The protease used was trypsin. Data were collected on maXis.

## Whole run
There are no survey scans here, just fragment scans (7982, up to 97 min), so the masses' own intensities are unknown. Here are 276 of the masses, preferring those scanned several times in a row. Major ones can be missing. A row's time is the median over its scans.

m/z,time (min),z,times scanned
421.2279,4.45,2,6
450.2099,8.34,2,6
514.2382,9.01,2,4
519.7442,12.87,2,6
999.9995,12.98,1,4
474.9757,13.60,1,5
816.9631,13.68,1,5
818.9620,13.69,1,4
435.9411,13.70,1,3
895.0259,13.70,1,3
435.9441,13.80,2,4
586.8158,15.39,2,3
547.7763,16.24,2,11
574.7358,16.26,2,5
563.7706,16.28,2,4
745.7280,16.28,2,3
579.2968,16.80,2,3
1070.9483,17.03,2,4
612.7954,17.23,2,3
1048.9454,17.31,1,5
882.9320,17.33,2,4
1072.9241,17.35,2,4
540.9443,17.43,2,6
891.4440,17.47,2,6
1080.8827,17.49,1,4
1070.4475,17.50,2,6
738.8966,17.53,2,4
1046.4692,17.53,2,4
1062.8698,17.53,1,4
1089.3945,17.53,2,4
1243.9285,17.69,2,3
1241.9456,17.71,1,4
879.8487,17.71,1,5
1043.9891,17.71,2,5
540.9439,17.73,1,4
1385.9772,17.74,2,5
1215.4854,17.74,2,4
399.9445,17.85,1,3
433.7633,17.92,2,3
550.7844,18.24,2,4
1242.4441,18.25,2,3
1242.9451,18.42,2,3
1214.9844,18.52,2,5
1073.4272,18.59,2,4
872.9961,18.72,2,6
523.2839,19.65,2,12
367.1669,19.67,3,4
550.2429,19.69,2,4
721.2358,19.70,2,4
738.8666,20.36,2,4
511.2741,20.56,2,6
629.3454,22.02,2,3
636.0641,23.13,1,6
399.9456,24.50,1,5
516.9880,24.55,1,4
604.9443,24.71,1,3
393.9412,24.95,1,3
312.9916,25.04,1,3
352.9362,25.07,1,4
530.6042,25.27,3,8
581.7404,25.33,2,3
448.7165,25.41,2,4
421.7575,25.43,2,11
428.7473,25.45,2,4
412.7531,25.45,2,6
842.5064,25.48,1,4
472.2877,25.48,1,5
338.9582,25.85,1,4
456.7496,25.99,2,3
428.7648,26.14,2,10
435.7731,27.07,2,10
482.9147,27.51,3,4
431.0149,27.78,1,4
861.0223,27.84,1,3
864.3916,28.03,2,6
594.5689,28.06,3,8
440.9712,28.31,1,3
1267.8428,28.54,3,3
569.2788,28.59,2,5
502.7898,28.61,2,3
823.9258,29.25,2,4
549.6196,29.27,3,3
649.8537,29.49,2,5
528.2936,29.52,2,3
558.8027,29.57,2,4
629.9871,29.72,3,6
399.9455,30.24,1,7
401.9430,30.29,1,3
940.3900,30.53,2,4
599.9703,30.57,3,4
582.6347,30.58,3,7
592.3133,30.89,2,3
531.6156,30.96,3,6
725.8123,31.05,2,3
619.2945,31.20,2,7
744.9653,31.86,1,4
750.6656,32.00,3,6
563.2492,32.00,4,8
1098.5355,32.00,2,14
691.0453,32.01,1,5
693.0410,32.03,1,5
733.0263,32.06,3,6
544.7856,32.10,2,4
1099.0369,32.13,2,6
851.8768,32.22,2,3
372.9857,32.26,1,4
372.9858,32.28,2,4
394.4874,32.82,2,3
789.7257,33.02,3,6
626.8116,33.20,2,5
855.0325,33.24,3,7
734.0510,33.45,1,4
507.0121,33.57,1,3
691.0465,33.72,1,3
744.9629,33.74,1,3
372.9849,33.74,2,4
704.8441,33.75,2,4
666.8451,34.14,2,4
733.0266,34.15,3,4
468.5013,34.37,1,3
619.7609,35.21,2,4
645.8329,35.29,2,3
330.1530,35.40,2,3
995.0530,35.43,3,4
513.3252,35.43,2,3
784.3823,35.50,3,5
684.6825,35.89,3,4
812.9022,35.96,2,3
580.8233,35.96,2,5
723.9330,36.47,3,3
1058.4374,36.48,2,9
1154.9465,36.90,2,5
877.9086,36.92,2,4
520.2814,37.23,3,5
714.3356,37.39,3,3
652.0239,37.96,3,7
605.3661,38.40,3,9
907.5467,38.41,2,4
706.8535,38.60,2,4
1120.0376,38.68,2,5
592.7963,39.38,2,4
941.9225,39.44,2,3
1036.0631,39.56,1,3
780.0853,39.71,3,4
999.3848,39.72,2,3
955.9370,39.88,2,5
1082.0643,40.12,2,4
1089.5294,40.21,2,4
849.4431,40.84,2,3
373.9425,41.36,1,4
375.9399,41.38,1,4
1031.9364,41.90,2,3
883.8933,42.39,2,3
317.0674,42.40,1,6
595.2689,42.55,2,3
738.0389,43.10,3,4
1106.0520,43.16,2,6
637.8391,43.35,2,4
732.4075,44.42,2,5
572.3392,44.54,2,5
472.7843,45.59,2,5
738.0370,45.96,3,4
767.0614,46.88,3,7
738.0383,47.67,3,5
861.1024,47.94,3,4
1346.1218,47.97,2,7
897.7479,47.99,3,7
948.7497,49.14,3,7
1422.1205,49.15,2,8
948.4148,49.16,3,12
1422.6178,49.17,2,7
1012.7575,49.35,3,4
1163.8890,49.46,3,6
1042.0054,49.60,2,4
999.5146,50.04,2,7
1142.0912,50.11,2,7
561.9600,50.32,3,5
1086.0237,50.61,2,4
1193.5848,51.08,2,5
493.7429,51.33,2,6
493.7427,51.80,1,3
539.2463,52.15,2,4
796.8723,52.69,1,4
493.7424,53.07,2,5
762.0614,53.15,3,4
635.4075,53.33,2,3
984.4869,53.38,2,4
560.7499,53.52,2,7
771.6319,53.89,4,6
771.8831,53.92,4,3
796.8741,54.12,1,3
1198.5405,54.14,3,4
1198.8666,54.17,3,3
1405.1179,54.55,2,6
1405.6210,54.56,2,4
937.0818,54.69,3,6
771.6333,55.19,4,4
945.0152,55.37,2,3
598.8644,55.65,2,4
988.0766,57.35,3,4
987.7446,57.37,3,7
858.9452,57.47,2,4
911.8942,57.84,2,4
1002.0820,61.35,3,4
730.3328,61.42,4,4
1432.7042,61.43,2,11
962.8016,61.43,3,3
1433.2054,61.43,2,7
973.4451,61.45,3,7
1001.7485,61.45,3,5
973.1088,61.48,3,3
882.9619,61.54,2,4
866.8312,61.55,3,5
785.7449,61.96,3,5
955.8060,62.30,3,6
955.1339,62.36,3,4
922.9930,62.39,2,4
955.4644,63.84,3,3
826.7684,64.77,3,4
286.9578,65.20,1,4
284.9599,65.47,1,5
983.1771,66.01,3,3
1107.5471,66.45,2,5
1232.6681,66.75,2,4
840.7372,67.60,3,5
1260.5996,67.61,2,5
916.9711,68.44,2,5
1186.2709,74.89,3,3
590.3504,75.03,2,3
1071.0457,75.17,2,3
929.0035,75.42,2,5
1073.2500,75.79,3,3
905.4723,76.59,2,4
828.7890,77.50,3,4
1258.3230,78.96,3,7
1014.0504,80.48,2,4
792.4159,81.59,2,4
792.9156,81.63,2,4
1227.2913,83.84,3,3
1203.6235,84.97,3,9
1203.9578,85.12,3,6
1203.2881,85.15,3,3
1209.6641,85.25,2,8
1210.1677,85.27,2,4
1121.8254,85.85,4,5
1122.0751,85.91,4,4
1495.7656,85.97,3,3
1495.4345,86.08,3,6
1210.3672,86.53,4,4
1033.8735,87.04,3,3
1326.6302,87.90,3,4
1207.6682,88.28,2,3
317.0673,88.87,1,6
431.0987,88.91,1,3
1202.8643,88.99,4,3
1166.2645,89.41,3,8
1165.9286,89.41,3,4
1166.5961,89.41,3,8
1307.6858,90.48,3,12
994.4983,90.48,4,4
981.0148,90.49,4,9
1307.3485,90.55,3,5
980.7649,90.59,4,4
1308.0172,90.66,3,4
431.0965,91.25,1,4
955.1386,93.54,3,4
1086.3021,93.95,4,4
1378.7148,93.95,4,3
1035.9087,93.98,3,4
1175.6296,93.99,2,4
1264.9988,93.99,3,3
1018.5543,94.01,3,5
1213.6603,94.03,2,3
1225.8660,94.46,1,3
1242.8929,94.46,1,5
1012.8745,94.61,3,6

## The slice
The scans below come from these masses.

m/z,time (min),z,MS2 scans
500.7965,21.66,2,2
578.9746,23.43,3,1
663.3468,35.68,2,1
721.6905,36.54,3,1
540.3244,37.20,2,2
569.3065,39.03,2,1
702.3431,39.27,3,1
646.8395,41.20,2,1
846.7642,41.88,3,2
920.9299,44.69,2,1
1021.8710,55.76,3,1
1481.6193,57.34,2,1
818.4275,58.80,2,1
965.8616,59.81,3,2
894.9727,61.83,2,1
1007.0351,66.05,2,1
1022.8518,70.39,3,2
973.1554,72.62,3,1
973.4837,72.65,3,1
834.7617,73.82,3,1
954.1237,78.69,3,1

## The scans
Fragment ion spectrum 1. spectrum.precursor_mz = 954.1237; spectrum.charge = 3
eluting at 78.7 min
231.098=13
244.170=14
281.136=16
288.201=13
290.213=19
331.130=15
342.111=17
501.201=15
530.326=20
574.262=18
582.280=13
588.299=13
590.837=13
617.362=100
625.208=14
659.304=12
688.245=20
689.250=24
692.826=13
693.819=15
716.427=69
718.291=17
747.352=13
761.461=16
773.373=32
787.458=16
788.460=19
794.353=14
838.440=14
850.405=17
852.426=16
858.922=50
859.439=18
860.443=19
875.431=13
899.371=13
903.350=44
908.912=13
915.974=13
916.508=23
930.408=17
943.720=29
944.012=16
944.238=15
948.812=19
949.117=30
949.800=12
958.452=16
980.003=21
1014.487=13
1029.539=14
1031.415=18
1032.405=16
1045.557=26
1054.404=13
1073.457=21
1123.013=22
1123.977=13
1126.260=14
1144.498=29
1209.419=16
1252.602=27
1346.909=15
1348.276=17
Fragment assignments: 288.201 is y2+ +LR | 530.326 is y4+ +EL | 617.362 is y5+ +S | 716.427 is y6+ +V | 787.458 is y7+ +A | 916.508 is y8+ +E | 1045.557 is y9+ +E | 773.373 is y13++ | 858.922 is y14++ +K(carb) | 689.250 is b6+ | 903.350 is b8+ +DV | 1031.415 is b9+ +Q | 1144.498 is b10+ +I | 693.819 is b12++ +K(carb)A | 850.405 is y14-NH3++
Proposed sequence: DLESDEDVQIK(carb)ANWEEEAVSELLR
Reliability: 0.90

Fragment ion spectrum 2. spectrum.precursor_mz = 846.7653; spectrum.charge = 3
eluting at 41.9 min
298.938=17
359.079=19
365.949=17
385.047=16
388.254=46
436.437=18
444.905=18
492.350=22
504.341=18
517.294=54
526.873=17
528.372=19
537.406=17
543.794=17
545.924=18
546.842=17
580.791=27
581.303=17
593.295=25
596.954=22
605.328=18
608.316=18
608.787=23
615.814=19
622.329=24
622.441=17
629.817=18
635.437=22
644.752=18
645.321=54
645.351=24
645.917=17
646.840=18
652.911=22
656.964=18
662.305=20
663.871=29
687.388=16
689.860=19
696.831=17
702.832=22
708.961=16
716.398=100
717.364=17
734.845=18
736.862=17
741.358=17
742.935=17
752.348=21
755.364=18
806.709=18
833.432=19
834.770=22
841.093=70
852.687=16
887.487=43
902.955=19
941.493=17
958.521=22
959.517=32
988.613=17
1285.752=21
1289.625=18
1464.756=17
Fragment assignments: 388.254 is y3+ +QLK | 517.294 is y4+ +E | 645.351 is y5+ +Q | 716.398 is y6+ +A | 887.487 is y7+ +K(carb) | 958.521 is y8+ +A | 543.794 is y9++ +Q | 580.791 is b12++ | 1289.625 is b13+ +E | 645.321 is b13++ | 941.493 is y8-NH3+ | 902.955 is b17-H2O++ | 841.093 is precursor-NH3+++
Proposed sequence: FEALKEGGGSLAEYQAK(carb)AQEQLK
Reliability: 0.40

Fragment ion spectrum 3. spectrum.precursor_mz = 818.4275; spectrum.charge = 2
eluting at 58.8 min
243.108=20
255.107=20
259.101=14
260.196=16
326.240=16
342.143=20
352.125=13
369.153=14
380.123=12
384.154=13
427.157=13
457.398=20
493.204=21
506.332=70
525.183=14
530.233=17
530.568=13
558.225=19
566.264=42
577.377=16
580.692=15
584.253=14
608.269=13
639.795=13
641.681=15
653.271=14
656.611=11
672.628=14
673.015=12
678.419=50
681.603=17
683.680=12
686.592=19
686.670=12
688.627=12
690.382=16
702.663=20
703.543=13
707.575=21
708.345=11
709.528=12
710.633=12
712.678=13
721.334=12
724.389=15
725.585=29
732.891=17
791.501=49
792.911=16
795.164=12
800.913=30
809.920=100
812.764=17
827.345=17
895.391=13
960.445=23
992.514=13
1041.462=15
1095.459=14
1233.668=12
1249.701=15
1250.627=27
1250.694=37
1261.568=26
Fragment assignments: 260.196 is y2+ +LK | 506.332 is y4+ +FV | 577.377 is y5+ +A | 678.419 is y6+ +T | 791.501 is y7+ +L | 1249.701 is y11+ | 732.891 is y13++ +SQ | 259.101 is b4+ | 558.225 is b7+ +QGN | 724.389 is y13-NH3++ | 369.153 is b5-H2O+ | 427.157 is b6-NH3+ | 827.345 is b9-H2O+ | 1041.462 is b11-H2O+ | 530.233 is a7+ | 809.920 is precursor-NH3++
Proposed sequence: GGGSQGNTWLTAFVLK
Reliability: 0.99

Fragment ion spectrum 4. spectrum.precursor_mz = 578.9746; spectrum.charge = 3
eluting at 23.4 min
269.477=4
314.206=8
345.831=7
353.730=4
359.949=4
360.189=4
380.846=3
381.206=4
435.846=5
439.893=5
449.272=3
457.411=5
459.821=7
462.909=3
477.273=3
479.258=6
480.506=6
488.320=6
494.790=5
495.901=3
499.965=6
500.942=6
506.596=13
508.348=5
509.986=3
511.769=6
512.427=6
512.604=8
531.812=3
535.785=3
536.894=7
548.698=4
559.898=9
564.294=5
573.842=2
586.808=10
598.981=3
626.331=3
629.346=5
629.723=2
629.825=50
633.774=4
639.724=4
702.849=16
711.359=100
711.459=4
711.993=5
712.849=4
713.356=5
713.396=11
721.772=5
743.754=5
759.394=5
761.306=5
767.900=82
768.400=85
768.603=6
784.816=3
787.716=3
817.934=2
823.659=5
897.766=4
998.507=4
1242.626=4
Fragment assignments: 713.396 is y7+ | 535.785 is y10++ +NSR | 629.825 is y12++ +ST | 711.359 is y13++ +Y | 767.900 is y14++ +I | 314.206 is b3+ +TVI | 477.273 is b4+ +Y | 564.294 is b5+ +S | 511.769 is b9++ | 702.849 is y13-NH3++ | 759.394 is y14-NH3++ | 449.272 is a4+ | 768.400 is y14++ iso1
Proposed sequence: TVIYSTNSRPTGVPSR
Reliability: 0.90

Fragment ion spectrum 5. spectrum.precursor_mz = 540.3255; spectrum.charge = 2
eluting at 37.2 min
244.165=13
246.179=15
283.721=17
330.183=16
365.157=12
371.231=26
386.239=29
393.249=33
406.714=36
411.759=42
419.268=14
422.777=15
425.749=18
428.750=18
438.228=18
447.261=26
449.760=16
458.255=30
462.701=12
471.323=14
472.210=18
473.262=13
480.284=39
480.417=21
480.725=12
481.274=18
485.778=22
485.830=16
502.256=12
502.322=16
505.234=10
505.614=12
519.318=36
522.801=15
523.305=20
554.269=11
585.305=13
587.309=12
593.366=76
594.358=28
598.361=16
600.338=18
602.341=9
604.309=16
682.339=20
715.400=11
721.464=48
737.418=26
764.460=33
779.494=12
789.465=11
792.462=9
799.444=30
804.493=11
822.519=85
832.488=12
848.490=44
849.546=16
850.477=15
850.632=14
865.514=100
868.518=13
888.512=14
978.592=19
Fragment assignments: 246.179 is y2+ +VK | 393.249 is y3+ +F | 480.284 is y4+ +S | 593.366 is y5+ +L | 764.460 is y6+ +K(carb) | 865.514 is y7+ +T | 978.592 is y8+ +I | 848.490 is y7-NH3+ | 386.239 is int(ITK(carb)) | 447.261 is int(LSFV)
Proposed sequence: TITK(carb)LSFVK
Reliability: 0.85

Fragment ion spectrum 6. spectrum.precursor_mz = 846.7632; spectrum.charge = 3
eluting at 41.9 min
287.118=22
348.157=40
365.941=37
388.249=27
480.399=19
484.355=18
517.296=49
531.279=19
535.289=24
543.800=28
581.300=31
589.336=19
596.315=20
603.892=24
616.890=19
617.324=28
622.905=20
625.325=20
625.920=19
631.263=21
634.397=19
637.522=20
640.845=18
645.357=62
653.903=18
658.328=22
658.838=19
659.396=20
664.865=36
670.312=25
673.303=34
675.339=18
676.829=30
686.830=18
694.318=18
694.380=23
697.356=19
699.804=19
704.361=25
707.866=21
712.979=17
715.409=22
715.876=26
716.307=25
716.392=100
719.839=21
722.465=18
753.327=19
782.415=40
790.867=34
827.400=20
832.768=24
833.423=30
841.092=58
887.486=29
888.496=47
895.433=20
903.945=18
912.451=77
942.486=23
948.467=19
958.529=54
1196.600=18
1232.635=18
Fragment assignments: 388.249 is y3+ +QLK | 517.296 is y4+ +E | 645.357 is y5+ +Q | 716.392 is y6+ +A | 887.486 is y7+ +K(carb) | 958.529 is y8+ +A | 543.800 is y9++ +Q | 625.325 is y10++ +Y | 348.157 is b3+ +FEA | 589.336 is b5+ +LK | 1196.600 is b22++ | 535.289 is y9-NH3++ | 1232.635 is y10-NH3+ | 841.092 is precursor-NH3+++
Proposed sequence: FEALKEGGGSLAEYQAK(carb)AQEQLK
Reliability: 0.90

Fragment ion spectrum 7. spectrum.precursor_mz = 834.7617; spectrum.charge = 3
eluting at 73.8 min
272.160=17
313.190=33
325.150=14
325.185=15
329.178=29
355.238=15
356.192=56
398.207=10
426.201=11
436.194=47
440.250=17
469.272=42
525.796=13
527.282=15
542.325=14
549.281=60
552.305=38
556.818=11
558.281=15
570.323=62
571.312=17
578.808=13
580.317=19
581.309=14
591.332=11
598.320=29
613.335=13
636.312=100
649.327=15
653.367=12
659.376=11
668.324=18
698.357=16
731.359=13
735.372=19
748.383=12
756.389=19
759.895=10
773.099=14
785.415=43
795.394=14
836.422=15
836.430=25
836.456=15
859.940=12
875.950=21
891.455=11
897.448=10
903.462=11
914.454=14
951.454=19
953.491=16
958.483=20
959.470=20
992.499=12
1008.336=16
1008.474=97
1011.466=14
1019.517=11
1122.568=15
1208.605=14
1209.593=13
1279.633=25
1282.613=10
Fragment assignments: 436.194 is y3+ +TC(cam)R | 549.281 is y4+ +I | 636.312 is y5+ +S | 735.372 is y6+ +V | 836.430 is y7+ +T | 951.454 is y8+ +D | 1008.474 is y9+ +G | 1208.605 is y11+ +SL | 1279.633 is y12+ +A | 859.940 is y17++ | 903.462 is y18++ +S | 958.483 is y19-H2O++ | 552.305 is b5-NH3+ | 272.160 is int(ASL) | 440.250 is int(PASLA)
Proposed sequence: (ac)-AIQLTQSPASLAASLGDTVSITC(cam)R
Reliability: 0.90

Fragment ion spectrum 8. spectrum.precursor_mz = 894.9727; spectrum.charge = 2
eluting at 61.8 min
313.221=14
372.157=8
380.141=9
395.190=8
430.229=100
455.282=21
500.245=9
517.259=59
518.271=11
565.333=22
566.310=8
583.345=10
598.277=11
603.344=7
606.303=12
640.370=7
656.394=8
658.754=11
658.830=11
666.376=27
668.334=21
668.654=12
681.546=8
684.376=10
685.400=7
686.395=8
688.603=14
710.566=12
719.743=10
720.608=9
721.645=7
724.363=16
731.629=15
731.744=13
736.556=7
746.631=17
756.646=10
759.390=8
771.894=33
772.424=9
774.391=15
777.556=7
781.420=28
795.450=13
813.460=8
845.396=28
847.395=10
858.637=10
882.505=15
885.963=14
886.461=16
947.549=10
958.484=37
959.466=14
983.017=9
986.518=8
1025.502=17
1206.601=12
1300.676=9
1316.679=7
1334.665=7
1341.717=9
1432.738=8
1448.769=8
Fragment assignments: 430.229 is y4+ | 517.259 is y5+ +S | 845.396 is y8+ +DNV | 958.484 is y9+ +L | 1206.601 is y11+ +TF | 1334.665 is y12+ +Q | 724.363 is y13++ +L | 455.282 is b4+ | 583.345 is b5+ +Q | 500.245 is y5-NH3+ | 658.830 is y12-H2O++ | 565.333 is b5-H2O+ | 566.310 is b5-NH3+ | 666.376 is b6-H2O+ | 813.460 is b7-H2O+ | 1341.717 is b12-H2O+ | 885.963 is precursor-H2O++ | 886.461 is precursor-NH3++
Proposed sequence: EVLLQTFLDNVSPGEK
Reliability: 0.90

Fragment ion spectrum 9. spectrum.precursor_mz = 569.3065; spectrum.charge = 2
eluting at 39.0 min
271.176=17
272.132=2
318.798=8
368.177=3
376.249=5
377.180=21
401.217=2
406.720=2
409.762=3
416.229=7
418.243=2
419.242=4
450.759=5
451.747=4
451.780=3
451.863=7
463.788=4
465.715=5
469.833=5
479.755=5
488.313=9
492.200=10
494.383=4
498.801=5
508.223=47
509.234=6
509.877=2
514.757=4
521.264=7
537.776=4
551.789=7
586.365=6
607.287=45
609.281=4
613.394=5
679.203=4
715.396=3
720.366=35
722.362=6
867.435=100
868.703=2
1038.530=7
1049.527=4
Fragment assignments: 377.180 is y3+ +SDR | 508.223 is y4+ +M | 607.287 is y5+ +V | 720.366 is y6+ +L | 867.435 is y7+ +F | 1038.530 is y8+ +K(carb) | 271.176 is b2+ +VK(carb) | 418.243 is b3+ +F | 272.132 is y2-H2O+ | 401.217 is b3-NH3+ | 416.229 is b7-NH3++
Proposed sequence: VK(carb)FLVMSDR
Reliability: 0.90

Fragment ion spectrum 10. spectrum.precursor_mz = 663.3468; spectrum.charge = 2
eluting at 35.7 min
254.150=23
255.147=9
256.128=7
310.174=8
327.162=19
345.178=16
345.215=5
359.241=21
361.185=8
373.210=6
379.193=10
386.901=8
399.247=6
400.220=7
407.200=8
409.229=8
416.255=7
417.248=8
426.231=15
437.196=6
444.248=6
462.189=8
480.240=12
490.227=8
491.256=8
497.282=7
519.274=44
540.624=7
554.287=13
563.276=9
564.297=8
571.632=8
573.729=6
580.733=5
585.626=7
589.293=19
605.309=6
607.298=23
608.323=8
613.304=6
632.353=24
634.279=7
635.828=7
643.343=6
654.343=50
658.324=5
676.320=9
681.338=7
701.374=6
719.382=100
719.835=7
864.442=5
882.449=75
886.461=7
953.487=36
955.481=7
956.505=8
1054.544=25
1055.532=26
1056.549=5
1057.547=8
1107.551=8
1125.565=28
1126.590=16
Fragment assignments: 359.241 is y3+ +ALR | 519.274 is y4+ +C(cam) | 632.353 is y5+ +L | 719.382 is y6+ +S | 882.449 is y7+ +Y | 953.487 is y8+ +A | 1054.544 is y9+ +T | 1125.565 is y10+ +A | 373.210 is b4+ | 444.248 is b5+ +A | 607.298 is b6+ +Y | 701.374 is y6-H2O+ | 864.442 is y7-H2O+ | 1107.551 is y10-H2O+ | 554.287 is y10-H2O++ | 605.309 is y11-NH3++ | 254.150 is b3-H2O+ | 426.231 is b5-H2O+ | 589.293 is b6-H2O+ | 676.320 is b7-H2O+ | 345.215 is a4+ | 654.343 is precursor-H2O++ | 345.178 is int(TATA)
Proposed sequence: VTATAYSLC(cam)ALR
Reliability: 0.99

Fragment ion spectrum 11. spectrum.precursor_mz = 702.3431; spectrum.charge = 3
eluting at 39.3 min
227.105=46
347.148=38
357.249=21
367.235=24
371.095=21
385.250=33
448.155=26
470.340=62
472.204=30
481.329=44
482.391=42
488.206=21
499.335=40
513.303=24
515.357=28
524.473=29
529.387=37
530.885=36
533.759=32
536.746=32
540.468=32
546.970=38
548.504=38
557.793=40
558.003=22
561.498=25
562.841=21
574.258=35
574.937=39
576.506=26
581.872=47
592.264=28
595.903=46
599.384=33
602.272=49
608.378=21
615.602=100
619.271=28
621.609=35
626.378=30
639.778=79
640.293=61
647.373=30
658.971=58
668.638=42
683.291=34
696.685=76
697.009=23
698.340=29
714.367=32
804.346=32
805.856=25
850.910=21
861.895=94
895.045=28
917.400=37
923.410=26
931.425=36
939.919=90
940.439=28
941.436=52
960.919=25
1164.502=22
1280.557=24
Fragment assignments: 472.204 is y3+ +HC(cam)R | 619.271 is y4+ +F | 639.778 is y10++ | 683.291 is y11++ +S | 804.346 is y13++ +QN | 939.919 is y16++ +GTL | 626.378 is b6+ | 367.235 is b4-H2O+ | 608.378 is b6-H2O+
Proposed sequence: IIGTLQNSPQFSEAFHC(cam)R
Reliability: 0.90

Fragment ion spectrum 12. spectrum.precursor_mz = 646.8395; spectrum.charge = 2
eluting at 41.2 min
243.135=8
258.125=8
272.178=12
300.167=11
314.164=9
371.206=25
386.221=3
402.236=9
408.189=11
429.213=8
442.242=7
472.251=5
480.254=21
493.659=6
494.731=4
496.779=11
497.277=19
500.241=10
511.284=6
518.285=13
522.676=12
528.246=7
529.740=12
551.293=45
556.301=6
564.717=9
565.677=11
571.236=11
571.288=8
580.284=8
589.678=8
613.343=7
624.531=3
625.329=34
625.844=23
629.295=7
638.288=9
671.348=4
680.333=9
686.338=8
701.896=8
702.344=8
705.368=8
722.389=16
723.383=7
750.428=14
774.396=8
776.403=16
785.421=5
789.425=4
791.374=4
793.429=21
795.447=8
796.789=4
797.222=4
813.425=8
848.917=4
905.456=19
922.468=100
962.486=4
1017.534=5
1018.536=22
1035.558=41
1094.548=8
Fragment assignments: 480.254 is y4+ | 551.293 is y5+ +A | 722.389 is y6+ +K(carb) | 793.429 is y7+ +A | 922.468 is y8+ +E | 1035.558 is y9+ +L | 518.285 is y9++ | 258.125 is b2+ +AW | 371.206 is b3+ +L | 500.241 is b4+ +E | 571.288 is b5+ +A | 813.425 is b7+ +K(carb)A | 705.368 is y6-NH3+ | 776.403 is y7-NH3+ | 905.456 is y8-NH3+ | 1017.534 is y9-H2O+ | 1018.536 is y9-NH3+ | 472.251 is a4+ | 243.135 is int(LE) | 300.167 is int(WL) | 429.213 is int(WLE)
Proposed sequence: AWLEAK(carb)AFSAR
Reliability: 0.90

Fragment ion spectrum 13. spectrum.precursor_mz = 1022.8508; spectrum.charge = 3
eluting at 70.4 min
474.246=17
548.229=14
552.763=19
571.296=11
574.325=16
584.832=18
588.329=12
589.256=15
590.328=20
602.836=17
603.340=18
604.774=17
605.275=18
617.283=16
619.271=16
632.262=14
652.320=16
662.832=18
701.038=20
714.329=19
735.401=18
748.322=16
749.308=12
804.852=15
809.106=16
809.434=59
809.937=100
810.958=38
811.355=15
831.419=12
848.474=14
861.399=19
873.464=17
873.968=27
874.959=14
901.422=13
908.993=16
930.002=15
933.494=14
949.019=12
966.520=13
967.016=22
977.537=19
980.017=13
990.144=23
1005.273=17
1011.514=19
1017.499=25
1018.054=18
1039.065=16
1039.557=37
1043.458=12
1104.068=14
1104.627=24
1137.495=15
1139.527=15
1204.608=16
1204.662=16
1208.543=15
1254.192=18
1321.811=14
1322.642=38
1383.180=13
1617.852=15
Fragment assignments: 588.329 is y5+ | 735.401 is y6+ +F | 848.474 is y7+ +L | 574.325 is y9++ +K(carb)Q | 1204.662 is y10+ +G | 602.836 is y10++ | 1617.852 is y14+ | 809.434 is y14++ | 873.464 is y15++ +Q | 930.002 is y16++ +I | 1039.065 is y18++ +FA | 1383.180 is y24++ | 548.229 is b5+ | 619.271 is b6+ +A | 748.322 is b7+ +E | 861.399 is b8+ +L | 1137.495 is b10+ +EF | 1208.543 is b11+ +A | 603.340 is y10++ iso1 | 809.937 is y14++ iso1 | 873.968 is y15++ iso1
Proposed sequence: VTTMDAELEFAIQPNTTGK(carb)QLFDQVVK
Reliability: 0.75

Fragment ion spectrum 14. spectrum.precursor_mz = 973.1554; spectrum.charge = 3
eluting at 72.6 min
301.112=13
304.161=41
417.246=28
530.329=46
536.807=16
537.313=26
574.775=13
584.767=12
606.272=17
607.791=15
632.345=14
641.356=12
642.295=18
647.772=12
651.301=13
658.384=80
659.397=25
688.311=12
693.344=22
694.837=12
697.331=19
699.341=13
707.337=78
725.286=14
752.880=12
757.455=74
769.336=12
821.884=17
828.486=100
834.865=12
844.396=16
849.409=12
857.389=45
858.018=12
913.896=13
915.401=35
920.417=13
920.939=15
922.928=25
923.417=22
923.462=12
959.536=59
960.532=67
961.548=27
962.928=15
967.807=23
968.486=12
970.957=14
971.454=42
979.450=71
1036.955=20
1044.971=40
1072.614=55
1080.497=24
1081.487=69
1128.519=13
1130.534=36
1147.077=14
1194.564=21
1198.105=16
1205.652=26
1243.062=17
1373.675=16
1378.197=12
Fragment assignments: 304.161 is y2+ +ER | 417.246 is y3+ +L | 530.329 is y4+ +L | 658.384 is y5+ +Q | 757.455 is y6+ +V | 828.486 is y7+ +A | 959.536 is y8+ +M | 1072.614 is y9+ +L | 536.807 is y9++ | 1198.105 is y22++ | 971.454 is b9+ | 707.337 is b14++ | 821.884 is b16++ +ND | 857.389 is b17++ +A | 922.928 is b18++ +M | 979.450 is b19++ +L | 1044.971 is b20++ +M | 1080.497 is b21++ +A | 641.356 is y5-NH3+ | 584.767 is b12-H2O++ | 642.295 is b13-NH3++ | 913.896 is b18-H2O++ | 970.957 is b19-NH3++ | 301.112 is int(NDA) | 537.313 is y9++ iso1 | 960.532 is y8+ iso1
Proposed sequence: SYAAEIHAQGGTNINDAMLMAVQLLER isolated at M+1
Reliability: 0.90

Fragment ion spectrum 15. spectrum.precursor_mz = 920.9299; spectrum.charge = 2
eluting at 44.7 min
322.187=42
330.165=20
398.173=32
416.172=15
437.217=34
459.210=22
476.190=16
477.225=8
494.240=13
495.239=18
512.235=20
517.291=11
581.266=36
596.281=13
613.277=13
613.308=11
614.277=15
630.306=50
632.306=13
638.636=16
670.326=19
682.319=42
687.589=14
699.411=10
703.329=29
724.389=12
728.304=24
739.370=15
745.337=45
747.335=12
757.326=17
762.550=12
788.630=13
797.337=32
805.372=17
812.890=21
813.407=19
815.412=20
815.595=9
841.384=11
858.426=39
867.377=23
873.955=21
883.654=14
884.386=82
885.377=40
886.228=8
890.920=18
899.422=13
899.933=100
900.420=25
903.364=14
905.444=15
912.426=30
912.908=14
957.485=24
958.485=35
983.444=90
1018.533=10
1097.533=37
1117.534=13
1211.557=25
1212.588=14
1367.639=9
Fragment assignments: 322.187 is y2+ +FR | 437.217 is y3+ +D | 494.240 is y4+ +G | 581.266 is y5+ +S | 682.319 is y6+ +T | 797.337 is y7+ +D | 884.386 is y8+ +S | 983.444 is y9+ +V | 1211.557 is y11+ +DI | 812.890 is y14++ +LEK(carb) | 330.165 is b3+ +TDL | 459.210 is b4+ +E | 630.306 is b5+ +K(carb) | 745.337 is b6+ +D | 858.426 is b7+ +I | 957.485 is b8+ +V | 747.335 is y13-H2O++ | 613.277 is b5-NH3+ | 728.304 is b6-NH3+ | 841.384 is b7-NH3+ | 912.426 is precursor-NH3++
Proposed sequence: TDLEK(carb)DIVSDTSGDFR
Reliability: 0.90

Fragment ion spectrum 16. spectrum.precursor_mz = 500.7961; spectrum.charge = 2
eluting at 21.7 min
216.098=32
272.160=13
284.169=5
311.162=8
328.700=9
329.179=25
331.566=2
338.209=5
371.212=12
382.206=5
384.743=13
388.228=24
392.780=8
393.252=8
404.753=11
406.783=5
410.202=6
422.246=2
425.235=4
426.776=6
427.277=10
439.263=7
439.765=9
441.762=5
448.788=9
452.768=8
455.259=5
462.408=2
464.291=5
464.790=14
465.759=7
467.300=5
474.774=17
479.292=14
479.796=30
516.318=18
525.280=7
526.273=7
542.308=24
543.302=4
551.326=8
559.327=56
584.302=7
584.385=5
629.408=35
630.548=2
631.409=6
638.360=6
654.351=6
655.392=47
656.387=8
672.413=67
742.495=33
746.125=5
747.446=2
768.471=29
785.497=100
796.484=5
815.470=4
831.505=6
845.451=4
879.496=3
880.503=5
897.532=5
Fragment assignments: 388.228 is y3+ +NVR | 559.327 is y4+ +K(carb) | 672.413 is y5+ +L | 785.497 is y6+ +I | 393.252 is y6++ | 216.098 is b2+ +SQ | 329.179 is b3+ +I | 542.308 is y4-NH3+ | 655.392 is y5-NH3+ | 768.471 is y6-NH3+ | 384.743 is y6-NH3++ | 425.235 is b4-NH3+
Proposed sequence: SQILK(carb)NVR
Reliability: 0.90

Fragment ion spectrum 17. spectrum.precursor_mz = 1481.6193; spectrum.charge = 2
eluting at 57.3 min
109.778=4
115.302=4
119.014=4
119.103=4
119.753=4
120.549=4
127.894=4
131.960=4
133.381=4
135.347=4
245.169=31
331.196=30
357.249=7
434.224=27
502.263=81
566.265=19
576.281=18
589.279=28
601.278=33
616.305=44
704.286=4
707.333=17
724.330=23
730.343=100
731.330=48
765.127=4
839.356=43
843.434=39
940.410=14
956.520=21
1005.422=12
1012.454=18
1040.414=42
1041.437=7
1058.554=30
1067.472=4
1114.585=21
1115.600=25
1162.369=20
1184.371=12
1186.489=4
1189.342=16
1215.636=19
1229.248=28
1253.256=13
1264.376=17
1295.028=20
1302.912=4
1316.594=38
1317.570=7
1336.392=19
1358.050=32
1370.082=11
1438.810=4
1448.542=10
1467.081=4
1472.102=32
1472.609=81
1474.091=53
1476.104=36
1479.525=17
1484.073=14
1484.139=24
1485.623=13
Fragment assignments: nothing assigned
Proposed sequence: unknown

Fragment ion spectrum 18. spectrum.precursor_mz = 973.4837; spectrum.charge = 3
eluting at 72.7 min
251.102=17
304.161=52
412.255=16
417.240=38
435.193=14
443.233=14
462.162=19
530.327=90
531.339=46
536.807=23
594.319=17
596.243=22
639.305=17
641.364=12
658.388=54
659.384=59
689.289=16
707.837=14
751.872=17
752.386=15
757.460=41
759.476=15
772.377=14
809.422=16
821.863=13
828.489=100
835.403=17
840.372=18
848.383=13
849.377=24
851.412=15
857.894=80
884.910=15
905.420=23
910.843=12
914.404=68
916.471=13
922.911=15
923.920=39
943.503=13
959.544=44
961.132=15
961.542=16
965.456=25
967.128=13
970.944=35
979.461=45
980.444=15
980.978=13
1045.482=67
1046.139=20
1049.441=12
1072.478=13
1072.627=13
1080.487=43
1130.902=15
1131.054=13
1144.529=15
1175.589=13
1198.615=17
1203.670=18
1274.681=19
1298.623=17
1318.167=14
Fragment assignments: 304.161 is y2+ +ER | 417.240 is y3+ +L | 530.327 is y4+ +L | 658.388 is y5+ +Q | 757.460 is y6+ +V | 828.489 is y7+ +A | 959.544 is y8+ +M | 1072.627 is y9+ +L | 536.807 is y9++ | 1203.670 is y10+ +M | 1274.681 is y11+ +A | 752.386 is y13++ +ND | 916.471 is y16++ +TNI | 251.102 is b2+ +SY | 772.377 is b7+ | 821.863 is b16++ | 922.911 is b18++ +AM | 979.461 is b19++ +L | 1080.487 is b21++ +MA | 641.364 is y5-NH3+ | 848.383 is b17-H2O++ | 914.404 is b18-NH3++ | 970.944 is b19-NH3++ | 1298.623 is b25-NH3++ | 967.128 is precursor-NH3+++ | 412.255 is int(AVQL)
Proposed sequence: SYAAEIHAQGGTNINDAMLMAVQLLER isolated at M+2
Reliability: 0.95

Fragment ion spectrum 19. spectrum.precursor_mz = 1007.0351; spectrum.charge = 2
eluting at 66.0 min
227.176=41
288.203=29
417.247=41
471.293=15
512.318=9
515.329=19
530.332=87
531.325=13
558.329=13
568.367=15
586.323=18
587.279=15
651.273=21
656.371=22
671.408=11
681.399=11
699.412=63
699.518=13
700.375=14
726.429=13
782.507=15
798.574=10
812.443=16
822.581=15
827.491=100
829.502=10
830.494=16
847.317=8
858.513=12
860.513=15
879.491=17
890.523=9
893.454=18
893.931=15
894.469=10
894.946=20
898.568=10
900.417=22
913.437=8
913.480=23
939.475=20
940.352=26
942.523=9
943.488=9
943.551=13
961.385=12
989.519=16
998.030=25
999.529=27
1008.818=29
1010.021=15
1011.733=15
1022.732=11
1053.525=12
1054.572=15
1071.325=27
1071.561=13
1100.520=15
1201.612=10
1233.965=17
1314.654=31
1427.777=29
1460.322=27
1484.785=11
Fragment assignments: 288.203 is y2+ +LR | 417.247 is y3+ +E | 530.332 is y4+ +L | 827.491 is y7+ +PTV | 942.523 is y8+ +D | 1071.561 is y9+ +E | 1314.654 is y11+ +NE | 893.931 is y15++ | 227.176 is b2+ +IL | 471.293 is b4+ +LM | 586.323 is b5+ +D | 699.412 is b6+ +L | 512.318 is y4-H2O+ | 681.399 is b6-H2O+ | 1053.525 is b9-H2O+ | 558.329 is a5+ | 998.030 is precursor-H2O++
Proposed sequence: ILLMDLNEEDPTVLELR
Reliability: 0.99

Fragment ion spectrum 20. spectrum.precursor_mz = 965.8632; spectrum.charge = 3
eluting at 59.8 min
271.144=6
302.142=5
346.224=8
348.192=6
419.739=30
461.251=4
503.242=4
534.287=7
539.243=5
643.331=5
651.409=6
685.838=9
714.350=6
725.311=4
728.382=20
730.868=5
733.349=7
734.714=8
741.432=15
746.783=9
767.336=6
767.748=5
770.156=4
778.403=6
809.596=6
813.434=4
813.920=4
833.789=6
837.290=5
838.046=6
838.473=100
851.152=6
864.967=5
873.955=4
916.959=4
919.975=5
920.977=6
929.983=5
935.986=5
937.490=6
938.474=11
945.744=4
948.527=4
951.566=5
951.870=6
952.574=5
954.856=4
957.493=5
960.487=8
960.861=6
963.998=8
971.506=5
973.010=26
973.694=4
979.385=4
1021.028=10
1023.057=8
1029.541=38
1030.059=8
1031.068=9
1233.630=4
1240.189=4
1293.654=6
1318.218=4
Fragment assignments: nothing assigned
Proposed sequence: no confident match

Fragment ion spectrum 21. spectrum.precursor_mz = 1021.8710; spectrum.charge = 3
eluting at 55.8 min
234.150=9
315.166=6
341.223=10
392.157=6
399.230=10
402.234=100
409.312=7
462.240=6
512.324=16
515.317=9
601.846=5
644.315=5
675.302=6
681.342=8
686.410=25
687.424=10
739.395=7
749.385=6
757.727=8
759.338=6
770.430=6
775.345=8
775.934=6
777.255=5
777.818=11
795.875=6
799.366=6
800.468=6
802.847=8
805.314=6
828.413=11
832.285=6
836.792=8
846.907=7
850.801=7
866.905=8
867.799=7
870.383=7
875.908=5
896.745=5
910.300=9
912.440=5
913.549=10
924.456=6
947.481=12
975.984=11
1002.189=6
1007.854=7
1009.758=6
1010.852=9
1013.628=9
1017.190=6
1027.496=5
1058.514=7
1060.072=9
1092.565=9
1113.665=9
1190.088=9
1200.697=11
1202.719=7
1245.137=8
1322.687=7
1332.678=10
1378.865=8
Fragment assignments: 402.234 is y4+ | 515.317 is y5+ +I | 686.410 is y6+ +K(carb) | 913.549 is y8+ +NI | 1113.665 is y10+ +TV | 1200.697 is y11+ +S | 341.223 is b3+ +QVL | 644.315 is b6+ +SSE | 947.481 is b9+ +TTT | 828.413 is b8-H2O+ | 1322.687 is b24-H2O++ | 315.166 is int(TVN) | 392.157 is int(NNY) | 512.324 is int(NIK(carb)I)
Proposed sequence: QVLSSETTTLNNANNYLSTVNIK(carb)IPASK
Reliability: 0.40

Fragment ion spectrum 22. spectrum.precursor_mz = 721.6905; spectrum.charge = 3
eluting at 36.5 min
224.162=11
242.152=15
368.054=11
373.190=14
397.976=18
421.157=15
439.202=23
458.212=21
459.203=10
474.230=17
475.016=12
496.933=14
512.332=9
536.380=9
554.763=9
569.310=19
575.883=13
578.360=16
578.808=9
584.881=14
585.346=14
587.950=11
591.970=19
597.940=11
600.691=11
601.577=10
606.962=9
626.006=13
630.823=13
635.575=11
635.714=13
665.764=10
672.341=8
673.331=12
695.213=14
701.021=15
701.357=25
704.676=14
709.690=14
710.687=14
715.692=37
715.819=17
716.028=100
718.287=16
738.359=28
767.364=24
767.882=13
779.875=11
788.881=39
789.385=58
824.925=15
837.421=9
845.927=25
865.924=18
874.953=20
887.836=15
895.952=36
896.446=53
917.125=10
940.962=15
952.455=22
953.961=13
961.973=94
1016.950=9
Fragment assignments: 738.359 is y12++ | 788.881 is y13++ +T | 895.952 is y15++ +TL | 242.152 is b2+ +QL | 373.190 is b3+ +M | 474.230 is b4+ +T | 779.875 is y13-H2O++ | 952.455 is y16-H2O++ | 569.310 is b5-H2O+ | 715.692 is precursor-H2O+++ | 716.028 is precursor-NH3+++ | 789.385 is y13++ iso1 | 896.446 is y15++ iso1
Proposed sequence: QLMTLTSELSQARDENK(carb)R
Reliability: 0.30

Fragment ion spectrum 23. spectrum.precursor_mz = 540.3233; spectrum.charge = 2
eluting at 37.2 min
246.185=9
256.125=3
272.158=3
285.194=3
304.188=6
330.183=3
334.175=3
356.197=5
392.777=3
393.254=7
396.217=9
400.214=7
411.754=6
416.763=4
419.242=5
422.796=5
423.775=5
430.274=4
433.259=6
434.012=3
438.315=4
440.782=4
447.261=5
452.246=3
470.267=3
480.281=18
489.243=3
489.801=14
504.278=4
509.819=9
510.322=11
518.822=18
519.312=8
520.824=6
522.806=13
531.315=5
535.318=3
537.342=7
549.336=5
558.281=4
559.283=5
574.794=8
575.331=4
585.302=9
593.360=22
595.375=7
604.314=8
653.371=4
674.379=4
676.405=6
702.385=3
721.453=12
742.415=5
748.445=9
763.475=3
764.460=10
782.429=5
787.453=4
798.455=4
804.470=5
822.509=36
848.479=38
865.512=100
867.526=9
Same precursor as scan 5 and at about the same time. The peaks in common include that scan's y2+, y3+, y4+, y5+, y6+ and y7+.
Fragment assignments: 246.185 is y2+ +VK | 393.254 is y3+ +F | 480.281 is y4+ +S | 593.360 is y5+ +L | 764.460 is y6+ +K(carb) | 865.512 is y7+ +T | 433.259 is y7++ | 489.801 is y8++ +I | 848.479 is y7-NH3+ | 470.267 is b4-NH3+ | 531.315 is precursor-H2O++ | 285.194 is int(K(carb)L) | 334.175 is int(SFV) | 447.261 is int(LSFV)
Proposed sequence: TITK(carb)LSFVK
Reliability: 0.90

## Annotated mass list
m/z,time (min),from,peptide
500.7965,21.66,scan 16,SQILK(carb)NVR
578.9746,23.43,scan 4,TVIYSTNSRPTGVPSR
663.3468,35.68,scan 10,VTATAYSLC(cam)ALR
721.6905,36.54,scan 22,QLMTLTSELSQARDENK(carb)R (only a guess)
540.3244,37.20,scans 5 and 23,TITK(carb)LSFVK
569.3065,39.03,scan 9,VK(carb)FLVMSDR
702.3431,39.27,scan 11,IIGTLQNSPQFSEAFHC(cam)R
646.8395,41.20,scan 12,AWLEAK(carb)AFSAR
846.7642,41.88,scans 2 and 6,FEALKEGGGSLAEYQAK(carb)AQEQLK
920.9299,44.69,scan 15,TDLEK(carb)DIVSDTSGDFR
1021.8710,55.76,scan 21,QVLSSETTTLNNANNYLSTVNIK(carb)IPASK (only a guess)
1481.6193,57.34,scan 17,no label
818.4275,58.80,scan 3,GGGSQGNTWLTAFVLK
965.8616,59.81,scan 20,no label
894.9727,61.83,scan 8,EVLLQTFLDNVSPGEK
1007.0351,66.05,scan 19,ILLMDLNEEDPTVLELR
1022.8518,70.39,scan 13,VTTMDAELEFAIQPNTTGK(carb)QLFDQVVK (uncertain)
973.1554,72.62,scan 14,SYAAEIHAQGGTNINDAMLMAVQLLER isolated at M+1
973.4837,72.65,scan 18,SYAAEIHAQGGTNINDAMLMAVQLLER isolated at M+2
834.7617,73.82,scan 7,(ac)-AIQLTQSPASLAASLGDTVSITC(cam)R
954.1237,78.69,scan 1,DLESDEDVQIK(carb)ANWEEEAVSELLR